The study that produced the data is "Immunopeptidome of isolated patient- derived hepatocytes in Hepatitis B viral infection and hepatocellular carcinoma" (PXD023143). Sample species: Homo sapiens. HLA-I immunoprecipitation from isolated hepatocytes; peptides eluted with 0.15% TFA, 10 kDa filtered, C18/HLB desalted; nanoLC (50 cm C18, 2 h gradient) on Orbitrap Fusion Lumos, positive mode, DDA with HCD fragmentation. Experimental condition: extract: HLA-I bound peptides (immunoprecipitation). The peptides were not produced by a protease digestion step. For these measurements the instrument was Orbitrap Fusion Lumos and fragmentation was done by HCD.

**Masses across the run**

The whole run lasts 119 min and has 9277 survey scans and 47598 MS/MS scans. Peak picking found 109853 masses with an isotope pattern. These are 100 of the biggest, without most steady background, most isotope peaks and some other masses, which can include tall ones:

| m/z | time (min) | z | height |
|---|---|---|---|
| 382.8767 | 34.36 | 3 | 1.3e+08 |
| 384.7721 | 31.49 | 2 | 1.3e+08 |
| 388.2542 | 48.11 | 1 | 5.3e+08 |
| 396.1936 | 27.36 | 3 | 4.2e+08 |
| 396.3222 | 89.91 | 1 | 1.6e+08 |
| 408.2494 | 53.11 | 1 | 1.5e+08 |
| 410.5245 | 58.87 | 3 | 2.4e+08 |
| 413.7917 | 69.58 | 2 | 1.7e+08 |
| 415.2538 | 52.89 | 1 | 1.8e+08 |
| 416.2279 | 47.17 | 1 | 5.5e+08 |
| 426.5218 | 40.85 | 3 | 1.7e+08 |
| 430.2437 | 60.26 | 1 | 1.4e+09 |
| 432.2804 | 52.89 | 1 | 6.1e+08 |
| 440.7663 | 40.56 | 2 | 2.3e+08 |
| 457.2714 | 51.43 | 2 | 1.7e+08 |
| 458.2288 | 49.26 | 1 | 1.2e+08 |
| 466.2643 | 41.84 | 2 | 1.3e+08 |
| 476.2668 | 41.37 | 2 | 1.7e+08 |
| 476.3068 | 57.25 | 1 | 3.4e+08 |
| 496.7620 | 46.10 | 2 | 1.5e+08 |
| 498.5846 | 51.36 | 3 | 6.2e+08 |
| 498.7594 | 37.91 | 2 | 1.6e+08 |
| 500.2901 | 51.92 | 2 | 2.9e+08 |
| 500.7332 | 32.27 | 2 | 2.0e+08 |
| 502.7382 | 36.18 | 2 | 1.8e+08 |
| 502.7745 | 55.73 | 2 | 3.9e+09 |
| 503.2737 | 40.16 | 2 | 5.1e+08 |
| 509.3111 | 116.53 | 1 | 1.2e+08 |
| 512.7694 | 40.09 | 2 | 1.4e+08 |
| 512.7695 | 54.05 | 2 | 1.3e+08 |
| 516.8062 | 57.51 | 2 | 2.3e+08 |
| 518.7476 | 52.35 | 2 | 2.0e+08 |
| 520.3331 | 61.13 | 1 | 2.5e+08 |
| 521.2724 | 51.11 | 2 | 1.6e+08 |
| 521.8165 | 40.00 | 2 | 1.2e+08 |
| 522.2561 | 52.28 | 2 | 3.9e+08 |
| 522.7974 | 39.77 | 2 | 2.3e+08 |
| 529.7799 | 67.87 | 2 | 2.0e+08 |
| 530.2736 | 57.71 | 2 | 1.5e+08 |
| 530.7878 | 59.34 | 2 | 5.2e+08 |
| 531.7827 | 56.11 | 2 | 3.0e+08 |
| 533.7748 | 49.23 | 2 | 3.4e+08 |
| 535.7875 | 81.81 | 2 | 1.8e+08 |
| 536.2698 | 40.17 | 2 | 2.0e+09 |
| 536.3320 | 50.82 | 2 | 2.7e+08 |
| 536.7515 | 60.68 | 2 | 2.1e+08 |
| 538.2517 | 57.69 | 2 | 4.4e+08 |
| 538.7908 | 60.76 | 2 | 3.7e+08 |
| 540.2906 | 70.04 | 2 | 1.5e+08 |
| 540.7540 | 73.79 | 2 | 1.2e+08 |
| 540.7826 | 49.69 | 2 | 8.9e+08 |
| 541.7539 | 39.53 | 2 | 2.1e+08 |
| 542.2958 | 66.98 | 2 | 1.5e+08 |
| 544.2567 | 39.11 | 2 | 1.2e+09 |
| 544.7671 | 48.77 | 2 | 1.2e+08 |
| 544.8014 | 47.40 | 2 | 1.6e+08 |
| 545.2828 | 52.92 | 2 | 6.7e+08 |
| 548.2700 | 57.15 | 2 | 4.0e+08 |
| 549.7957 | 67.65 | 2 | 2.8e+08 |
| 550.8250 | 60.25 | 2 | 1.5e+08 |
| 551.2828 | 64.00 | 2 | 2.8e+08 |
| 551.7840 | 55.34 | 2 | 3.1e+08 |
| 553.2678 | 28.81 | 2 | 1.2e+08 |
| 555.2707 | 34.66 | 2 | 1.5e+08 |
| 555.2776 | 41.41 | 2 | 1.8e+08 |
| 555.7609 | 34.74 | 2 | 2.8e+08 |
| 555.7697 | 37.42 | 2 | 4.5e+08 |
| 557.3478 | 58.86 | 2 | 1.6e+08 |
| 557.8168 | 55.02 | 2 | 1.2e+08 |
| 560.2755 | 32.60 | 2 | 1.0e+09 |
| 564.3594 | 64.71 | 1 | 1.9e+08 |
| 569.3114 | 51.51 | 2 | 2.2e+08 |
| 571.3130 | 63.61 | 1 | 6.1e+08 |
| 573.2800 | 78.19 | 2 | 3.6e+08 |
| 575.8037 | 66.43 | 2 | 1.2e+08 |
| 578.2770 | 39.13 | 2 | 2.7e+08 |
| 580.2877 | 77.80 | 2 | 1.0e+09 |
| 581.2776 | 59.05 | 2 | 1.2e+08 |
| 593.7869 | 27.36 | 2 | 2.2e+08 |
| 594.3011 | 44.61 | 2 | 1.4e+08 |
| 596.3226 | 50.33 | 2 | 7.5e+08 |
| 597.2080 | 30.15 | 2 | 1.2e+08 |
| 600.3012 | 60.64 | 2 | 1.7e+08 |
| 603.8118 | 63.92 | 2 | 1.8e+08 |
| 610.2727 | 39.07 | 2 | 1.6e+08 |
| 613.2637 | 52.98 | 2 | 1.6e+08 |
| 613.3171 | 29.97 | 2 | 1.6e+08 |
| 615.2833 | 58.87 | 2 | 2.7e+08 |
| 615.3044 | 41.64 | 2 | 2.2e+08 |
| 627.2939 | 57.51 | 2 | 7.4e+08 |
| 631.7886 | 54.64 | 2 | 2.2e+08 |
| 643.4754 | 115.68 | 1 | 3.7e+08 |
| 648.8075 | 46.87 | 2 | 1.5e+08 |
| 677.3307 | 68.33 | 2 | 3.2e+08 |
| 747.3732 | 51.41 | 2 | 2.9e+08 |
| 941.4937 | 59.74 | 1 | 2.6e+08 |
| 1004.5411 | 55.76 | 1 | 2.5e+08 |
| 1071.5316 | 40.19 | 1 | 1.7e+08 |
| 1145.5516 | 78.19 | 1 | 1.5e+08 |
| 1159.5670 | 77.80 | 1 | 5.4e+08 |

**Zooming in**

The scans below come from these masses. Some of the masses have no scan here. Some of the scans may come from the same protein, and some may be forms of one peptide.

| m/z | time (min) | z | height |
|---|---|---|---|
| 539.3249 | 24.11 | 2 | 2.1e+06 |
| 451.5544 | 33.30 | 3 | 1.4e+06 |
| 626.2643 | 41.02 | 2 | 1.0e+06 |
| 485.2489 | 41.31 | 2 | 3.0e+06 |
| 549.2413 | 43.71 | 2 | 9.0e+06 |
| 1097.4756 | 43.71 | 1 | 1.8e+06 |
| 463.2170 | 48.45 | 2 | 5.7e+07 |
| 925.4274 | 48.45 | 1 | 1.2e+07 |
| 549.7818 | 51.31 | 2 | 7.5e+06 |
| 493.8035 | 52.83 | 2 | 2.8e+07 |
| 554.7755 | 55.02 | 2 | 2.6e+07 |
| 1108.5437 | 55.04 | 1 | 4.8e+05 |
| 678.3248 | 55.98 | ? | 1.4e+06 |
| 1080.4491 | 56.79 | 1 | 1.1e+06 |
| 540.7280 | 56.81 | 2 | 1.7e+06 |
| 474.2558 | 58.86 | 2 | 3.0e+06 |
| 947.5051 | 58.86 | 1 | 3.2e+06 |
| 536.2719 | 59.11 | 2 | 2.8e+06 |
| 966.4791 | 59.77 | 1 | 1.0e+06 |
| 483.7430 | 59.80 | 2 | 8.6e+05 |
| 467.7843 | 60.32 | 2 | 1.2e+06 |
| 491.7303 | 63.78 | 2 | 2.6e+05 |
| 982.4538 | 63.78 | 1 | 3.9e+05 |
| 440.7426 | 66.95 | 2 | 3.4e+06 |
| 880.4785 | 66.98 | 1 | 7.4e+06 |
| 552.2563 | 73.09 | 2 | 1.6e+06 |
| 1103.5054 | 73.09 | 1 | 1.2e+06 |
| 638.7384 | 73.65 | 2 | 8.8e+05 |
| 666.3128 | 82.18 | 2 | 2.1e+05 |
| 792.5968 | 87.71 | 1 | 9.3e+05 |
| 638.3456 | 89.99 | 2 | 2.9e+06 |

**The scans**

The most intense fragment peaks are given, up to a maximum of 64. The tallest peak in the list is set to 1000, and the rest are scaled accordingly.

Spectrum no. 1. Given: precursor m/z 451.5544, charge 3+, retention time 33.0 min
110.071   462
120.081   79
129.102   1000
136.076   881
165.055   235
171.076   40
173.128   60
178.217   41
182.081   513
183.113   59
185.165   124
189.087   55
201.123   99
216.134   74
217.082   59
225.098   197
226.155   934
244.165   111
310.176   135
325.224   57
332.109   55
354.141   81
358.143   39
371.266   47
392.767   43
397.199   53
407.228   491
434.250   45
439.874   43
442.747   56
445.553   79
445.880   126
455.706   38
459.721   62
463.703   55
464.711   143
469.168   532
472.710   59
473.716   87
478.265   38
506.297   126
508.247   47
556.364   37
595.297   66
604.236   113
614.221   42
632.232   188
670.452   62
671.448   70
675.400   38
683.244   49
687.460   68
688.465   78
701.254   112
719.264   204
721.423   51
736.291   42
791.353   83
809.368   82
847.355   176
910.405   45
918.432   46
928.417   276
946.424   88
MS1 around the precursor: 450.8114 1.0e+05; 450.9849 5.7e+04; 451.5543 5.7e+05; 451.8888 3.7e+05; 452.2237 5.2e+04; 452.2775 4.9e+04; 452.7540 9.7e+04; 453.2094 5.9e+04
Fragment annotation:
mz,ion
182.081,y1
310.176,y2
407.228,y3
506.297,y4
721.423,y6
442.747,y7^2
225.098,b2
354.141,b3
469.168,b4
632.232,b5
719.264,b6
847.355,b7
946.424,b8
473.716,b8^2
614.221,b5-18
701.254,b6-18
928.417,b8-18
464.711,b8-18^2
604.236,a5
918.432,a8
445.553,parent-18^3
445.880,parent-17^3
189.087,int(SE-28)
216.134,int(SK)
217.082,int(SE)
226.155,int(PK)
325.224,int(KVP)
332.109,int(SED)
478.265,int(YSKV)
110.071,H immonium
136.076,Y immonium
Leading candidate: HSEDYSKVPKY
Estimated confidence: very strong, 99%

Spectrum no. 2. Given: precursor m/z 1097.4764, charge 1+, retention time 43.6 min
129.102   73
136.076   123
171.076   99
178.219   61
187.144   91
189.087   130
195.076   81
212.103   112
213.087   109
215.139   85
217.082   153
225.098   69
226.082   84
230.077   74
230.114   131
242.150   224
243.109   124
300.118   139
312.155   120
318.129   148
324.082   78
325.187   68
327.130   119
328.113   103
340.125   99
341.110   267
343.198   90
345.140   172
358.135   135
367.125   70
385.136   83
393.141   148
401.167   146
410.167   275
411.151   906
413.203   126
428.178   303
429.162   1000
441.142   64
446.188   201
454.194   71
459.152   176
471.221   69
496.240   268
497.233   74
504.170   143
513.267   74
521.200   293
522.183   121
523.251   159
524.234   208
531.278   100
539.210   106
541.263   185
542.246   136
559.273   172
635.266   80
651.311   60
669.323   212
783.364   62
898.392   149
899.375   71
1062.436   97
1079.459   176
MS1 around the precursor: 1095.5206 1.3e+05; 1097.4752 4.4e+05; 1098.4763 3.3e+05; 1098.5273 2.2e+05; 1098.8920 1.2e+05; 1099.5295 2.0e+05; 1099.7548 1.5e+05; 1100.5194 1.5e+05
Fragment annotation:
mz,ion
411.151,y3
539.210,y4
230.114,b2
345.140,b3
446.188,b4
559.273,b5
393.141,y3-18
521.200,y4-18
522.183,y4-17
635.266,y5-17
428.178,b4-18
429.162,b4-17
541.263,b5-18
542.246,b5-17
669.323,b6-18
783.364,b7-18
898.392,b8-18
899.375,b8-17
531.278,a5
1079.459,parent-18
187.144,int(TL-28)
189.087,int(TD-28)
215.139,int(TL)
217.082,int(TD)
230.077,int(ND)
242.150,int(LQ)
243.109,int(QN)
300.118,int(TDT-18)
318.129,int(TDT)
325.187,int(TLQ-18)
343.198,int(TLQ)
358.135,int(QND)
471.221,int(LQND)
136.076,Y immonium
Leading candidate: QTDTLQNDY
Estimated confidence: very strong, 99%

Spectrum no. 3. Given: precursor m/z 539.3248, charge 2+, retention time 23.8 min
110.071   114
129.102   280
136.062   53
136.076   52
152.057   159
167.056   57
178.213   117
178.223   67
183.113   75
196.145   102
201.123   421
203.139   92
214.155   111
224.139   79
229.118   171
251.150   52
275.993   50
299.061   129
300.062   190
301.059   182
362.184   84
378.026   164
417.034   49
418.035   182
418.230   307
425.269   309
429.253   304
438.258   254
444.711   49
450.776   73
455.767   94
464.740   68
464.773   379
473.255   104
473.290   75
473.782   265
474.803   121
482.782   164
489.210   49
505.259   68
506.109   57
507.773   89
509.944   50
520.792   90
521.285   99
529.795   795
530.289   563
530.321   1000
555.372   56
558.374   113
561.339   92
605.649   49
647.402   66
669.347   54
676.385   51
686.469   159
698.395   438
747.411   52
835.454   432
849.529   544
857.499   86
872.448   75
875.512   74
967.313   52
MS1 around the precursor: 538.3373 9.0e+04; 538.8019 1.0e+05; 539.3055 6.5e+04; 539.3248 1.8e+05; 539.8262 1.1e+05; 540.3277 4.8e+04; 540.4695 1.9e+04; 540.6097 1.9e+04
Fragment annotation:
mz,ion
203.139,y2
558.374,y5
686.469,y6
849.529,y7
425.269,y7^2
474.803,y8^2
229.118,b2
676.385,b5
747.411,b6
875.512,b7
438.258,b7^2
473.782,b8^2
857.499,b7-18
429.253,b7-18^2
464.773,b8-18^2
201.123,a2
530.321,parent-18^2
136.076,Y immonium
Leading candidate: EVYKRAKAL
Estimated confidence: very strong, 99%

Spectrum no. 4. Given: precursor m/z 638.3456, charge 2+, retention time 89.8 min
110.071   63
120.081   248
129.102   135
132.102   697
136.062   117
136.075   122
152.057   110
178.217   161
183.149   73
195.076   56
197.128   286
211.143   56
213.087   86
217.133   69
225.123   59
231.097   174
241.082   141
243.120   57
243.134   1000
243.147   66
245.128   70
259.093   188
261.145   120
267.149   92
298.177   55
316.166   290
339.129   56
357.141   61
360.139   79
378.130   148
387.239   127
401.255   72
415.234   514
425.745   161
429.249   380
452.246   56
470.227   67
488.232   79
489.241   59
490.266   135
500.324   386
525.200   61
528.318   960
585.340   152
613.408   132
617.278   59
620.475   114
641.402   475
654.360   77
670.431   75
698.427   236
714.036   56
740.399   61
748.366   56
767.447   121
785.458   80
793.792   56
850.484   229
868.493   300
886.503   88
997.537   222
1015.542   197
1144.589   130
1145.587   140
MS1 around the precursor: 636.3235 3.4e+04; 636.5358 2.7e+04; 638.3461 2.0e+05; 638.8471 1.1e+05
Fragment annotation:
mz,ion
132.102,y1
261.145,y2
748.366,y7
211.143,b2
429.249,b4
528.318,b5
641.402,b6
698.427,b7
785.458,b8
886.503,b9
1015.542,b10
1144.589,b11
243.134,y2-18
617.278,y6-18
767.447,b8-18
868.493,b9-18
997.537,b10-18
183.149,a2
401.255,a4
500.324,a5
613.408,a6
670.431,a7
213.087,int(TE-18)
217.133,int(PF-28)
231.097,int(TE)
241.082,int(EE-18)
245.128,int(PF)
259.093,int(EE)
316.166,int(PFA)
360.139,int(TEE)
415.234,int(PFAV)
585.340,int(PFAVIG)
120.081,F immonium
1145.587,b11 isotope
Leading candidate: LPFAVIGSTEEL
Estimated confidence: very strong, 99%

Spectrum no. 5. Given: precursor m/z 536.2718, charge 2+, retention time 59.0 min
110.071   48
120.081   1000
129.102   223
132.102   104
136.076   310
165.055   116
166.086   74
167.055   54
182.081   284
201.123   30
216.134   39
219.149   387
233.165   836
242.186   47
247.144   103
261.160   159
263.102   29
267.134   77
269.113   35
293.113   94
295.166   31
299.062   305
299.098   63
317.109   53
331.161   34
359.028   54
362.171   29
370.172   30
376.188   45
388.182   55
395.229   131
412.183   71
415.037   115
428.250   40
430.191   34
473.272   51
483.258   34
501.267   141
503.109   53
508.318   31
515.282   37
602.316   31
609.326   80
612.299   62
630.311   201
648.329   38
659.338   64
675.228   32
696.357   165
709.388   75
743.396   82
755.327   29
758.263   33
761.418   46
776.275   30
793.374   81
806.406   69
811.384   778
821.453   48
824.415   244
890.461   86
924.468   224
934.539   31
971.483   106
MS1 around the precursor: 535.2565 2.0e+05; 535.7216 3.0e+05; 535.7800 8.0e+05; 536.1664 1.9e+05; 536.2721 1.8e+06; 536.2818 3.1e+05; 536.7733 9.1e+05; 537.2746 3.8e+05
Fragment annotation:
mz,ion
182.081,y1
609.326,y5
696.357,y6
811.384,y7
924.468,y8
261.160,b2
376.188,b3
648.329,b6
761.418,b7
890.461,b8
293.113,y2-18
793.374,y7-18
233.165,a2
216.134,int(SK)
331.161,int(DSK)
388.182,int(DSKG)
428.250,int(KGLE)
120.081,F immonium
136.076,Y immonium
Leading candidate: FLDSKGLEY
Estimated confidence: very strong, 99%

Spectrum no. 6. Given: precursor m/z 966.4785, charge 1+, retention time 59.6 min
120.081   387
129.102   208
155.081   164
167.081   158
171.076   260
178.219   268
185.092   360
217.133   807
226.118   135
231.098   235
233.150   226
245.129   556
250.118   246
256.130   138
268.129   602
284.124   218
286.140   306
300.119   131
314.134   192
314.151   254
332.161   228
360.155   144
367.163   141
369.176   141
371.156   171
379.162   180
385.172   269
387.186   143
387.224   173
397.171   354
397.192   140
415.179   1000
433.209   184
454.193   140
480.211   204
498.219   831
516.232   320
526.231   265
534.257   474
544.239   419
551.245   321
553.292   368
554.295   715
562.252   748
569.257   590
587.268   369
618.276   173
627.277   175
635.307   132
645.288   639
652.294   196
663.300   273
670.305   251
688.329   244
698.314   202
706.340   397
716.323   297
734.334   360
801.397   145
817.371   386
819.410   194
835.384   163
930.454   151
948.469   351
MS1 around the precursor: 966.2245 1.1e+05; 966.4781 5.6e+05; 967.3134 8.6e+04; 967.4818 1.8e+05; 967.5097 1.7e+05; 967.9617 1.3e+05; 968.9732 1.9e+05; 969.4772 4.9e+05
Fragment annotation:
mz,ion
233.150,y2
819.410,y8
245.129,b2
332.161,b3
433.209,b4
562.252,b5
663.300,b6
734.334,b7
835.384,b8
387.224,y4-18
801.397,y8-18
544.239,b5-18
645.288,b6-18
716.323,b7-18
817.371,b8-18
217.133,a2
534.257,a5
635.307,a6
706.340,a7
948.469,parent-18
268.129,int(PST-18)
286.140,int(PST)
516.232,int(PSTET)
587.268,int(PSTETA)
120.081,F immonium
Leading candidate: FPSTETATL
Estimated confidence: very strong, 99%

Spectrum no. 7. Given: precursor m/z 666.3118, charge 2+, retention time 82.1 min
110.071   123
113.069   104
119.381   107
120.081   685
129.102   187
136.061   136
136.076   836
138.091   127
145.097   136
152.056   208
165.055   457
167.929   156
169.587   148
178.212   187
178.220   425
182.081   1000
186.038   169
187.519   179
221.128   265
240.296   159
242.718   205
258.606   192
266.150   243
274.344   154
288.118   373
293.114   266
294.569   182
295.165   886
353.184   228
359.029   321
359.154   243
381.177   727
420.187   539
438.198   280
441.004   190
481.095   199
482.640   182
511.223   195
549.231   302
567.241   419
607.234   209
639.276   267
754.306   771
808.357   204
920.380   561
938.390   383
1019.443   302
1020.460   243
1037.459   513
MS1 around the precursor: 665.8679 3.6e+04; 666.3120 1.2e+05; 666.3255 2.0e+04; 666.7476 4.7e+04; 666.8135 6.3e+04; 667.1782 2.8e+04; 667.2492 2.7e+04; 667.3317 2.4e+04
Fragment annotation:
mz,ion
182.081,y1
295.165,y2
511.223,b4
639.276,b5
754.306,b6
938.390,b8
1037.459,b9
920.380,b8-18
1019.443,b9-18
221.128,a2
120.081,F immonium
136.076,Y immonium
Leading candidate: FTFDQDPSVLY
Estimated confidence: very strong, 99%

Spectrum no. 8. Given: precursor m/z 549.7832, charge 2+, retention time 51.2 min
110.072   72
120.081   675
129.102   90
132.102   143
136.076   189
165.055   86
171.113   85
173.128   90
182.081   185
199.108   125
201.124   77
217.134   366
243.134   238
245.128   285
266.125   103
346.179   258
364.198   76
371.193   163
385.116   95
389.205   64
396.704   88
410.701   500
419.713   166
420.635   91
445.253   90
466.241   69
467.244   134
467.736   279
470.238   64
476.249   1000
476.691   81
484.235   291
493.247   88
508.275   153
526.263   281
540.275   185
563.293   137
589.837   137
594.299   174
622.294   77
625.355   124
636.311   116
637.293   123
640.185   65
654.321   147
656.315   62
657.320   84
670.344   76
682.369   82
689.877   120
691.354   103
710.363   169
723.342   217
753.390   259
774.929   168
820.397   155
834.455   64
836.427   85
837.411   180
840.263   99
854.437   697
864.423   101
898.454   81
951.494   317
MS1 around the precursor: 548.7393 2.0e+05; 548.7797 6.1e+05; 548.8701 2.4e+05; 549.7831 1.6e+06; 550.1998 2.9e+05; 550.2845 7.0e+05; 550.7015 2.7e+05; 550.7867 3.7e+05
Fragment annotation:
mz,ion
132.102,y1
389.205,y3
526.263,y4
654.321,y5
753.390,y6
854.437,y7
951.494,y8
476.249,y8^2
245.128,b2
346.179,b3
710.363,b6
419.713,b7^2
484.235,b8^2
243.134,y2-18
371.193,y3-18
636.311,y5-18
637.293,y5-17
836.427,y7-18
837.411,y7-17
467.244,y8-18^2
467.736,y8-17^2
217.134,a2
682.369,a6
171.113,int(PT-28)
173.128,int(TV-28)
199.108,int(PT)
201.124,int(TV)
266.125,int(QH)
466.241,int(TVQH)
563.293,int(PTVQH)
691.354,int(PTVQHQ)
110.072,H immonium
120.081,F immonium
Leading candidate: FPTVQHQEL
Estimated confidence: very strong, 99%

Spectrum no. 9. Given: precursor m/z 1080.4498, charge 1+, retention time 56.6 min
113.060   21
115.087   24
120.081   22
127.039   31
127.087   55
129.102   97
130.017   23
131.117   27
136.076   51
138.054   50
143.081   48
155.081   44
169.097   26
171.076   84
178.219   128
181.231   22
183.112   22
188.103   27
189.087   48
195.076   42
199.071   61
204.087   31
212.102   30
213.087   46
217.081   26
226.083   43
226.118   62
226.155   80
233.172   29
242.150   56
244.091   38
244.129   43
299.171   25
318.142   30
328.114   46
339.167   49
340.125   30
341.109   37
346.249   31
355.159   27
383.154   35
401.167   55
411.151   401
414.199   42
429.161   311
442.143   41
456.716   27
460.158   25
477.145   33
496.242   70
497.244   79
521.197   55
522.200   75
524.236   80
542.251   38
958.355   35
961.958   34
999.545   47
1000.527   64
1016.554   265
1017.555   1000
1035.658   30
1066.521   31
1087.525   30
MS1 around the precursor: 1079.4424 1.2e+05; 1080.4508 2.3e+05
Compared with scan 2, the neutral mass is about 17.03 Da lighter. The peaks in common include that scan's y3. Shifted by that mass: that scan's b2 to 213.087, b3 to 328.114, b4 to 429.161.
Fragment annotation:
mz,ion
411.151,y3
213.087,b2
328.114,b3
429.161,b4
521.197,y4-18
524.236,b5-18
401.167,a4
136.076,Y immonium
Leading candidate: [Gln->pyro-Glu]-QTDTLQNDY
Estimated confidence: very strong, 99%

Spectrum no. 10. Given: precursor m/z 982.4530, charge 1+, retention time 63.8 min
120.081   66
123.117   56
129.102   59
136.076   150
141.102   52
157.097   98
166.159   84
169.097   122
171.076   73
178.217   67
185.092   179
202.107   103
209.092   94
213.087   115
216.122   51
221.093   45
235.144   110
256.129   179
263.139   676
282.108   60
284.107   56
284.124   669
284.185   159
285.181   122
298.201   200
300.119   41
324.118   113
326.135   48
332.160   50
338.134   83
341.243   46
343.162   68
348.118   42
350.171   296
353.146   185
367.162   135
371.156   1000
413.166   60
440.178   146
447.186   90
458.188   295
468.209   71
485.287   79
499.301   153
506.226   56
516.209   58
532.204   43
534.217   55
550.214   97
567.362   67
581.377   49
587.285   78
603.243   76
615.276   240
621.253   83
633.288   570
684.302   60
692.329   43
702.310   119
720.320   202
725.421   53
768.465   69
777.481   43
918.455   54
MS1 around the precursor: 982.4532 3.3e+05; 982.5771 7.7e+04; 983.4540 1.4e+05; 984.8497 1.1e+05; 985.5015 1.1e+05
Fragment annotation:
mz,ion
263.139,b2
350.171,b3
633.288,b6
720.320,b7
332.160,y3-18
447.186,y4-18
615.276,b6-18
702.310,b7-18
235.144,a2
692.329,a7
256.129,int(SPA)
282.108,int(DSP-18)
284.124,int(PAD)
300.119,int(DSP)
371.156,int(SPAD)
468.209,int(PADSP)
120.081,F immonium
136.076,Y immonium
Leading candidate: YVSPADSPF
Estimated confidence: very strong, 99%

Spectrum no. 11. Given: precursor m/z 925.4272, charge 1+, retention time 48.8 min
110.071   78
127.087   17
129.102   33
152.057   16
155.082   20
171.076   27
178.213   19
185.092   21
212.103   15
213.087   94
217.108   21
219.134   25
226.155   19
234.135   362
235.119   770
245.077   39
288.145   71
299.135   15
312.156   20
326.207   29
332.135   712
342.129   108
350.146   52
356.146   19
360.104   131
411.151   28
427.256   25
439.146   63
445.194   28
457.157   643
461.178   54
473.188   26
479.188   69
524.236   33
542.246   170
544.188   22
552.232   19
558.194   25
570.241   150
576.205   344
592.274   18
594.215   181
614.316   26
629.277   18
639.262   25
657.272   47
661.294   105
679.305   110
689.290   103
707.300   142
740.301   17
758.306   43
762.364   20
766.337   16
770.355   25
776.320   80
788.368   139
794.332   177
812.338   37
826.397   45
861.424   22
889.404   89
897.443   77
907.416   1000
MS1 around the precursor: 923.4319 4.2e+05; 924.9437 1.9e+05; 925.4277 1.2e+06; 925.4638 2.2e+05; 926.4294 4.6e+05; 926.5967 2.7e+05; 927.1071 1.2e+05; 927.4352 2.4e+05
Fragment annotation:
mz,ion
219.134,y2
788.368,y7
235.119,b2
350.146,b3
479.188,b4
594.215,b5
707.300,b6
794.332,b7
770.355,y7-18
461.178,b4-18
576.205,b5-18
689.290,b6-18
776.320,b7-18
679.305,a6
766.337,a7
907.416,parent-18
185.092,int(PD-28)
213.087,int(PD)
245.077,int(DE)
342.129,int(PDE)
360.104,int(DED)
445.194,int(EDIS)
457.157,int(PDED)
473.188,int(DEDI)
570.241,int(PDEDI)
657.272,int(PDEDIS)
110.071,H immonium
Leading candidate: HPDEDISL
Estimated confidence: very strong, 99%

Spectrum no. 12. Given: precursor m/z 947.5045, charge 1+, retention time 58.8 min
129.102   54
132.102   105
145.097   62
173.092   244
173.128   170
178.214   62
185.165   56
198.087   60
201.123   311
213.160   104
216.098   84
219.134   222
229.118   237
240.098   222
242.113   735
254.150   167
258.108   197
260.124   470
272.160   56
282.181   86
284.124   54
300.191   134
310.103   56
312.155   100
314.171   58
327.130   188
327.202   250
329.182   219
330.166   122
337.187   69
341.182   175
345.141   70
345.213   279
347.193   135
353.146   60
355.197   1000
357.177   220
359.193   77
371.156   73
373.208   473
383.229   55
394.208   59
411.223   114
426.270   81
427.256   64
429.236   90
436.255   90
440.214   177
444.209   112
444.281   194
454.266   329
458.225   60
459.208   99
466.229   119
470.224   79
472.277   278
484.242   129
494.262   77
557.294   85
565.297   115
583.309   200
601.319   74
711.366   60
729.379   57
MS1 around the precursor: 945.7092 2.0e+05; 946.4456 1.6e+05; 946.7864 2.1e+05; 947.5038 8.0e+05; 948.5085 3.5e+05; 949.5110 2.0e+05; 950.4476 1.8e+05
Fragment annotation:
mz,ion
132.102,y1
219.134,y2
347.193,y3
173.092,b2
260.124,b3
373.208,b4
472.277,b5
601.319,b6
729.379,b7
201.123,y2-18
329.182,y3-18
458.225,y4-18
459.208,y4-17
557.294,y5-18
355.197,b4-18
454.266,b5-18
583.309,b6-18
711.366,b7-18
145.097,a2
345.213,a4
444.281,a5
254.150,int(ASI-18)
272.160,int(ASI)
282.181,int(SIV-18)
300.191,int(SIV)
327.130,int(EQS-18)
345.141,int(EQS)
357.177,int(VEQ)
429.236,int(SIVE)
444.209,int(VEQS)
Leading candidate: TASIVEQSL
Estimated confidence: very strong, 99%

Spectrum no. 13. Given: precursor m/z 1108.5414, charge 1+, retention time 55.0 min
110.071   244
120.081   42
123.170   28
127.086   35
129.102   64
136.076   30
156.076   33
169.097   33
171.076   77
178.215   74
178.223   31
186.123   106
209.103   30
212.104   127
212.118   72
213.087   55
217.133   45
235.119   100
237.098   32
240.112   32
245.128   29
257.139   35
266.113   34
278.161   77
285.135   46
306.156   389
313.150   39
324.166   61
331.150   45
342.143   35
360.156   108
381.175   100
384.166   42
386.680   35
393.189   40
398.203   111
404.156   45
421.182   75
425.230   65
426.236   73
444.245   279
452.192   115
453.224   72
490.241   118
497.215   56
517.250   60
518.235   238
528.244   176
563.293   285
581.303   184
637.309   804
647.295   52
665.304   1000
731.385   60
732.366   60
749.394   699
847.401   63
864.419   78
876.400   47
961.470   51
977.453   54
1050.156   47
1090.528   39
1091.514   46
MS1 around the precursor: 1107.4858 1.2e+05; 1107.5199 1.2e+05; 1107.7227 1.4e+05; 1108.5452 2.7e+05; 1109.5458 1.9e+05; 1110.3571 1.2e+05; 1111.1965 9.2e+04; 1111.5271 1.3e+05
Fragment annotation:
mz,ion
444.245,y4
581.303,y5
749.394,y7
864.419,y8
961.470,y9
245.128,b2
360.156,b3
528.244,b5
665.304,b6
876.400,b8
977.453,b9
426.236,y4-18
563.293,y5-18
731.385,y7-18
732.366,y7-17
847.401,y8-17
647.295,b6-18
217.133,a2
637.309,a6
1090.528,parent-18
1091.514,parent-17
169.097,int(PA)
209.103,int(AH)
212.104,int(PN)
213.087,int(PD)
235.119,int(HP)
306.156,int(PAH)
313.150,int(PNT)
381.175,int(PDPA)
421.182,int(DPAH)
517.250,int(PAHPN)
518.235,int(PDPAH)
110.071,H immonium
120.081,F immonium
Leading candidate: FPDPAHPNTL
Estimated confidence: very strong, 99%

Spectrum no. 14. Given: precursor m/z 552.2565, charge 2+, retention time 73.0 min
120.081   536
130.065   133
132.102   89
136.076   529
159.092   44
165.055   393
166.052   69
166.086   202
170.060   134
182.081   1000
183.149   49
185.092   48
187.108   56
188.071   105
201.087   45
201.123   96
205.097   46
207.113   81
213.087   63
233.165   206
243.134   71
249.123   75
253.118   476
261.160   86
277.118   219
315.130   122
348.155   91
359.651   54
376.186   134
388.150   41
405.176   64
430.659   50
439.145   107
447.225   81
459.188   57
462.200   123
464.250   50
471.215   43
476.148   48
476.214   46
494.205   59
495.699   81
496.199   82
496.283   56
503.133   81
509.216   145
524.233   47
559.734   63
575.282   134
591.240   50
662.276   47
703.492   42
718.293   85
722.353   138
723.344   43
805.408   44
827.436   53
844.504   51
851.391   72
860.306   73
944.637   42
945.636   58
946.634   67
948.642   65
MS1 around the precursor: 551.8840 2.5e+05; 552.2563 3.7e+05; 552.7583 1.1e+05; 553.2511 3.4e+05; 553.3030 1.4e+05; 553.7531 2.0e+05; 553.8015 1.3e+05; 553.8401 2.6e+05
Fragment annotation:
mz,ion
182.081,y1
253.118,y2
261.160,b2
376.186,b3
447.225,b4
575.282,b5
722.353,b6
851.391,b7
233.165,a2
201.087,int(EA)
249.123,int(FE-28)
277.118,int(FE)
315.130,int(DAQ)
348.155,int(FEA)
405.176,int(QFE)
462.200,int(DAQF)
476.214,int(AQFE)
120.081,F immonium
136.076,Y immonium
Leading candidate: FIDAQFEAY
Estimated confidence: strong, 95%

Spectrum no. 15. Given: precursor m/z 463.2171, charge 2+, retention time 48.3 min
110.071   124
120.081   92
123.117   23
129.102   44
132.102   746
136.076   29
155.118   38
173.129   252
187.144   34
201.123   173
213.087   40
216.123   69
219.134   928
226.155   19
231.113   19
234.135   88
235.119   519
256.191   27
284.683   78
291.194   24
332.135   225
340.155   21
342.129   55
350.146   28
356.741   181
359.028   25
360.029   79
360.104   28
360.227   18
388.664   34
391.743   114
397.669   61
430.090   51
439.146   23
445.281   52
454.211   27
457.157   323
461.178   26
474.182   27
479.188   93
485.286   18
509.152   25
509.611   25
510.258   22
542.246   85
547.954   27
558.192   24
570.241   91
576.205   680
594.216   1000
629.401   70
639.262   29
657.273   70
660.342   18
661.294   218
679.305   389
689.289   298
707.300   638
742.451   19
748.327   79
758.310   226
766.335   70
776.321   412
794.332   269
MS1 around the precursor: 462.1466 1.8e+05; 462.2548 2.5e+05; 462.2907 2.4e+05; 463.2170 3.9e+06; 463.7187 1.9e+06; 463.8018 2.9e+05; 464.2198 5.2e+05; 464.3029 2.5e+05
The same neutral mass as scan 11, in a different charge state and at about the same time. The peaks in common include scan 11's b2, b3, b4, b5, b6, b7 and y2.
Fragment annotation:
mz,ion
132.102,y1
219.134,y2
235.119,b2
350.146,b3
479.188,b4
594.216,b5
707.300,b6
794.332,b7
397.669,b7^2
201.123,y2-18
332.135,b3-18
461.178,b4-18
576.205,b5-18
689.289,b6-18
776.321,b7-18
388.664,b7-18^2
679.305,a6
766.335,a7
454.211,parent-18^2
213.087,int(PD)
342.129,int(PDE)
360.104,int(DED)
457.157,int(PDED)
570.241,int(PDEDI)
657.273,int(PDEDIS)
110.071,H immonium
Leading candidate: HPDEDISL
Estimated confidence: very strong, 99%

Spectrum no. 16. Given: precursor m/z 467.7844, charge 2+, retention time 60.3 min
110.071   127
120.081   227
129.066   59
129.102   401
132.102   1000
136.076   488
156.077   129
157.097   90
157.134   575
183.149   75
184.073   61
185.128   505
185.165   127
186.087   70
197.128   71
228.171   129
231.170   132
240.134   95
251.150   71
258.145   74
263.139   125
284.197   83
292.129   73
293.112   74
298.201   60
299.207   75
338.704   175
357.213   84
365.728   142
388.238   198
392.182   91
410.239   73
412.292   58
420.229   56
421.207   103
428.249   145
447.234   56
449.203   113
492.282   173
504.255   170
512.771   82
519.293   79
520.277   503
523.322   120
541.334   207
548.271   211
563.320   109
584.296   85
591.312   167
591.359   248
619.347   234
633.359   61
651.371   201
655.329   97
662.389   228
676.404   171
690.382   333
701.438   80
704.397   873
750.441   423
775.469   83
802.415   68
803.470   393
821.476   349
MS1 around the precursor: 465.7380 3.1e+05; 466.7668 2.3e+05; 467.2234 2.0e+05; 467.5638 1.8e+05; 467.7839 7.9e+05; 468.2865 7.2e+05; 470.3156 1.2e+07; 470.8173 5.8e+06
Fragment annotation:
mz,ion
132.102,y1
231.170,y2
651.371,y5
750.441,y6
821.476,y7
185.128,b2
284.197,b3
412.292,b4
541.334,b5
704.397,b6
803.470,b7
633.359,y5-18
523.322,b5-18
157.134,a2
676.404,a6
775.469,a7
228.171,int(VK)
240.134,int(KE-18)
258.145,int(KE)
263.139,int(YV)
293.112,int(EY)
299.207,int(AVK)
357.213,int(VKE)
392.182,int(EYV)
421.207,int(KEY)
428.249,int(AVKE)
520.277,int(VKEY)
136.076,Y immonium
Leading candidate: IAVKEYVL
Estimated confidence: very strong, 99%

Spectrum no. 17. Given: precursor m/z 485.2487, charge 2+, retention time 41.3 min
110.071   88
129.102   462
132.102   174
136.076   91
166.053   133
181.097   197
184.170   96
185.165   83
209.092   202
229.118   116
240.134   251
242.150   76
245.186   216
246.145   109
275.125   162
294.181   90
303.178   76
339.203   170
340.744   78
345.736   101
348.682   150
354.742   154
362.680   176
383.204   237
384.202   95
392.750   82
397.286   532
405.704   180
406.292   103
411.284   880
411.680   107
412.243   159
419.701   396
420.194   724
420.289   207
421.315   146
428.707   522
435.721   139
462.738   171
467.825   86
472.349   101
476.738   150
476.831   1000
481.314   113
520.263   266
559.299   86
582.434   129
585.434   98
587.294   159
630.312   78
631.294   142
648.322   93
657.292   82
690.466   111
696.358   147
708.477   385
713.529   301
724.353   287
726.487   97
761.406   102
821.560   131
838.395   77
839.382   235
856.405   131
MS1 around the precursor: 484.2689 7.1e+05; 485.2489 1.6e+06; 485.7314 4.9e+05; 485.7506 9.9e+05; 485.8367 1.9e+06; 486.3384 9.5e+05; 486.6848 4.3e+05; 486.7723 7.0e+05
Fragment annotation:
mz,ion
132.102,y1
246.145,y2
383.204,y3
520.263,y4
648.322,y5
761.406,y6
209.092,b2
587.294,b5
724.353,b6
362.680,b6^2
838.395,b7
419.701,b7^2
229.118,y2-17
631.294,y5-17
181.097,a2
294.181,a3
559.299,a5
696.358,a6
476.738,parent-17^2
339.203,int(PLQ)
110.071,H immonium
Leading candidate: [Gln->pyro-Glu]-QPLQHHNL
Estimated confidence: very strong, 99%

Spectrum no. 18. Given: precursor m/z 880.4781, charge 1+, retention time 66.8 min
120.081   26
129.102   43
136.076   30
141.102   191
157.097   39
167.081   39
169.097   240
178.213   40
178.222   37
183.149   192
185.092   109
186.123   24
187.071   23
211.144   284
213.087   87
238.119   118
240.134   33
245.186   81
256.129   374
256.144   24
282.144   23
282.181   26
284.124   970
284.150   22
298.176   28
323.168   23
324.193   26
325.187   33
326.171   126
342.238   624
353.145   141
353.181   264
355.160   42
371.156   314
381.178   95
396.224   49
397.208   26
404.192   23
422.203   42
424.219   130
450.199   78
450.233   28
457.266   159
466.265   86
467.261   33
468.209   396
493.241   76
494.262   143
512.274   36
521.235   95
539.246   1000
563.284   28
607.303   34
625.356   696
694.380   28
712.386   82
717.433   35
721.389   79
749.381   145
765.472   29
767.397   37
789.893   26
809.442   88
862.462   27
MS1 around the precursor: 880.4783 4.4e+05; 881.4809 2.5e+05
Fragment annotation:
mz,ion
245.186,y2
342.238,y3
457.266,y4
625.356,y6
712.386,y7
809.442,y8
169.097,b2
256.129,b3
353.181,b4
424.219,b5
539.246,b6
749.381,b8
694.380,y7-18
521.235,b6-18
141.102,a2
325.187,a4
396.224,a5
721.389,a8
862.462,parent-18
157.097,int(PS-28)
167.081,int(PS-18)
183.149,int(PL-28)
185.092,int(PS)
187.071,int(AD)
211.144,int(PL)
213.087,int(DP)
282.144,int(PSP)
284.124,int(PAD)
326.171,int(DPL)
371.156,int(SPAD)
381.178,int(PADP)
397.208,int(ADPL)
468.209,int(PSPAD)
494.262,int(PADPL)
Leading candidate: APSPADPLL
Estimated confidence: very strong, 99%

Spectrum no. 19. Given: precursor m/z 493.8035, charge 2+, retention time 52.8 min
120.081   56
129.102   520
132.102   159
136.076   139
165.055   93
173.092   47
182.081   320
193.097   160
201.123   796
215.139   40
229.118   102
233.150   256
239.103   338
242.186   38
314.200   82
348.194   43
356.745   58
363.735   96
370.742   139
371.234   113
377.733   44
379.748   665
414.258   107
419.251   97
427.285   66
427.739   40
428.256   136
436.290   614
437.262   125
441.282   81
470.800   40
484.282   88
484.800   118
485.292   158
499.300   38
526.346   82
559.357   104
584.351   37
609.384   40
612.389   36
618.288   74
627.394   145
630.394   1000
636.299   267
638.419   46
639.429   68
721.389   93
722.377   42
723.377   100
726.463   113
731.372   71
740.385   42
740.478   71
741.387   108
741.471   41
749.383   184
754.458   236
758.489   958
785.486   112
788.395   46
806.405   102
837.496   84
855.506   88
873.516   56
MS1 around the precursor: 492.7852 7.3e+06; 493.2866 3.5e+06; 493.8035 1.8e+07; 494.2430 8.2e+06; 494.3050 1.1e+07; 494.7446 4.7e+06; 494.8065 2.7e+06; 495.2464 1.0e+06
Fragment annotation:
mz,ion
132.102,y1
233.150,y2
559.357,y5
630.394,y6
758.489,y7
379.748,y7^2
436.290,y8^2
229.118,b2
584.351,b5
754.458,b7
377.733,b7^2
855.506,b8
215.139,y2-18
612.389,y6-18
740.478,y7-18
370.742,y7-18^2
371.234,y7-17^2
427.285,y8-18^2
837.496,b8-18
419.251,b8-18^2
201.123,a2
726.463,a7
484.800,parent-18^2
485.292,parent-17^2
242.186,int(LK)
Leading candidate: DLKARGLTL
Estimated confidence: very strong, 99%

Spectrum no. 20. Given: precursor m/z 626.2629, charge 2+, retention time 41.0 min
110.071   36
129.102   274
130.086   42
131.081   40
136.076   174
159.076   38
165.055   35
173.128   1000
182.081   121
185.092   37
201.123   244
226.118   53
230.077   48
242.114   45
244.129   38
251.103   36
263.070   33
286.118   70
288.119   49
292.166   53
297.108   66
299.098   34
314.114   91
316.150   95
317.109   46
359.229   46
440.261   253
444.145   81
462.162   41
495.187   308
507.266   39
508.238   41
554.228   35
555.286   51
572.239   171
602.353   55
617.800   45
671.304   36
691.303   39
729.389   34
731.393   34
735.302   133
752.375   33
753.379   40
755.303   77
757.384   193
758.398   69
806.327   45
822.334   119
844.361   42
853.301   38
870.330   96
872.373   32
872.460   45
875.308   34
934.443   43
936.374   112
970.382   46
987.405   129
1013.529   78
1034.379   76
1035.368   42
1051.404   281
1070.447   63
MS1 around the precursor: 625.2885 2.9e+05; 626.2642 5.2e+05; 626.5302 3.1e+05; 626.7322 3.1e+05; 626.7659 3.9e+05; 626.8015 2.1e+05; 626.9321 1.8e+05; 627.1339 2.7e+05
Fragment annotation:
mz,ion
182.081,y1
297.108,y2
444.145,y3
572.239,y4
735.302,y5
822.334,y6
936.374,y7
1051.404,y8
201.123,b2
316.150,b3
1070.447,b9
508.238,y4-64
554.228,y4-18
671.304,y5-64
872.373,y7-64
987.405,y8-64
1034.379,y8-17
173.128,a2
230.077,int(DN)
251.103,int(SY)
263.070,int(M[Oxidation]D)
292.166,int(YK)
299.098,int(DNS-18)
317.109,int(DNS)
136.076,Y immonium
Leading candidate: SLDNSYKM[Oxidation]DY
Estimated confidence: very strong, 99%

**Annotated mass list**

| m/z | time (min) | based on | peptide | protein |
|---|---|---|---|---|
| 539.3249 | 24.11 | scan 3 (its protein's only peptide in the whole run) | EVYKRAKAL | GLYR1 (rests on one peptide) |
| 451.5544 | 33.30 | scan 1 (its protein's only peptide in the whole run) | HSEDYSKVPKY | CD82 (rests on one peptide) |
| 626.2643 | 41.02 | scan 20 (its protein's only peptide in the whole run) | SLDNSYKM[Oxidation]DY | CASP3 (rests on one peptide) |
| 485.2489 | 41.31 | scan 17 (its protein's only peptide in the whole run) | [Gln->pyro-Glu]-QPLQHHNL | HLA-DRB1 (or a close relative) (rests on one peptide) |
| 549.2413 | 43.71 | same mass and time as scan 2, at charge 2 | QTDTLQNDY | ETS1 |
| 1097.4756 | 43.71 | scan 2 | QTDTLQNDY | ETS1 |
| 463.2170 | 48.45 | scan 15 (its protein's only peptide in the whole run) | HPDEDISL | ZNF207 (rests on one peptide) |
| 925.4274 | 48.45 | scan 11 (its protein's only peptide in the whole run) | HPDEDISL | ZNF207 (rests on one peptide) |
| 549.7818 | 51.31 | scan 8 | FPTVQHQEL | PRRC2C |
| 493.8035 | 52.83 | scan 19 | DLKARGLTL | TFR2 |
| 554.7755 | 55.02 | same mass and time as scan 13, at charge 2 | FPDPAHPNTL | TFR2 |
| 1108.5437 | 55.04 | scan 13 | FPDPAHPNTL | TFR2 |
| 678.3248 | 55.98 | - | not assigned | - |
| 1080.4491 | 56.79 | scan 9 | [Gln->pyro-Glu]-QTDTLQNDY | ETS1 |
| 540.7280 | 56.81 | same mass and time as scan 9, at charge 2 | [Gln->pyro-Glu]-QTDTLQNDY | ETS1 |
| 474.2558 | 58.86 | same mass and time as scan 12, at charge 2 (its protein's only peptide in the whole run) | TASIVEQSL | DYNLT3 (rests on one peptide) |
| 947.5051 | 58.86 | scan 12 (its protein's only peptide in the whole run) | TASIVEQSL | DYNLT3 (rests on one peptide) |
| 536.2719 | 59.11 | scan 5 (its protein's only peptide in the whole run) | FLDSKGLEY | UPF3A (rests on one peptide) |
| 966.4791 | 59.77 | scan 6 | FPSTETATL | PRRC2C |
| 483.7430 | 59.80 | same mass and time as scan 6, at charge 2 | FPSTETATL | PRRC2C |
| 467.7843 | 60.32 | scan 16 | IAVKEYVL | GDAP2 |
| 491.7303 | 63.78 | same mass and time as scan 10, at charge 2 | YVSPADSPF | TFR2 |
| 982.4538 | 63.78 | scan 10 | YVSPADSPF | TFR2 |
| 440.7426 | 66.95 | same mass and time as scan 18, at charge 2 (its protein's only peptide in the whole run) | APSPADPLL | CDC42EP5 (rests on one peptide) |
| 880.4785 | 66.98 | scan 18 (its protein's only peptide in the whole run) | APSPADPLL | CDC42EP5 (rests on one peptide) |
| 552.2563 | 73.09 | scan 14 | FIDAQFEAY | SEPTIN6 |
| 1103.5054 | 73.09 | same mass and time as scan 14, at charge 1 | FIDAQFEAY | SEPTIN6 |
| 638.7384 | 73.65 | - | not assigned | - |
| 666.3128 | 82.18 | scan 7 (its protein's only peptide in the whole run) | FTFDQDPSVLY | HDAC6 (rests on one peptide) |
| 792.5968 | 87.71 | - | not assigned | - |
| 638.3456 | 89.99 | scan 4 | LPFAVIGSTEEL | SEPTIN6 |

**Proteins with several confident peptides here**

- Scans 4 and 14: 2 peptides of Septin-6 (SEPTIN6, Q14141). These scans cover residues 121-129 and 233-244 of its 434 residues.
- Scans 6 and 8: 2 peptides of Protein PRRC2C (PRRC2C, Q9Y520). These scans cover residues 1087-1095 and 2493-2501 of its 2896 residues.
- Scans 10, 13 and 19: 3 peptides of Transferrin receptor protein 2 (TFR2, Q9UP52). These scans cover residues 202-211, 663-671 and 721-729 of its 801 residues.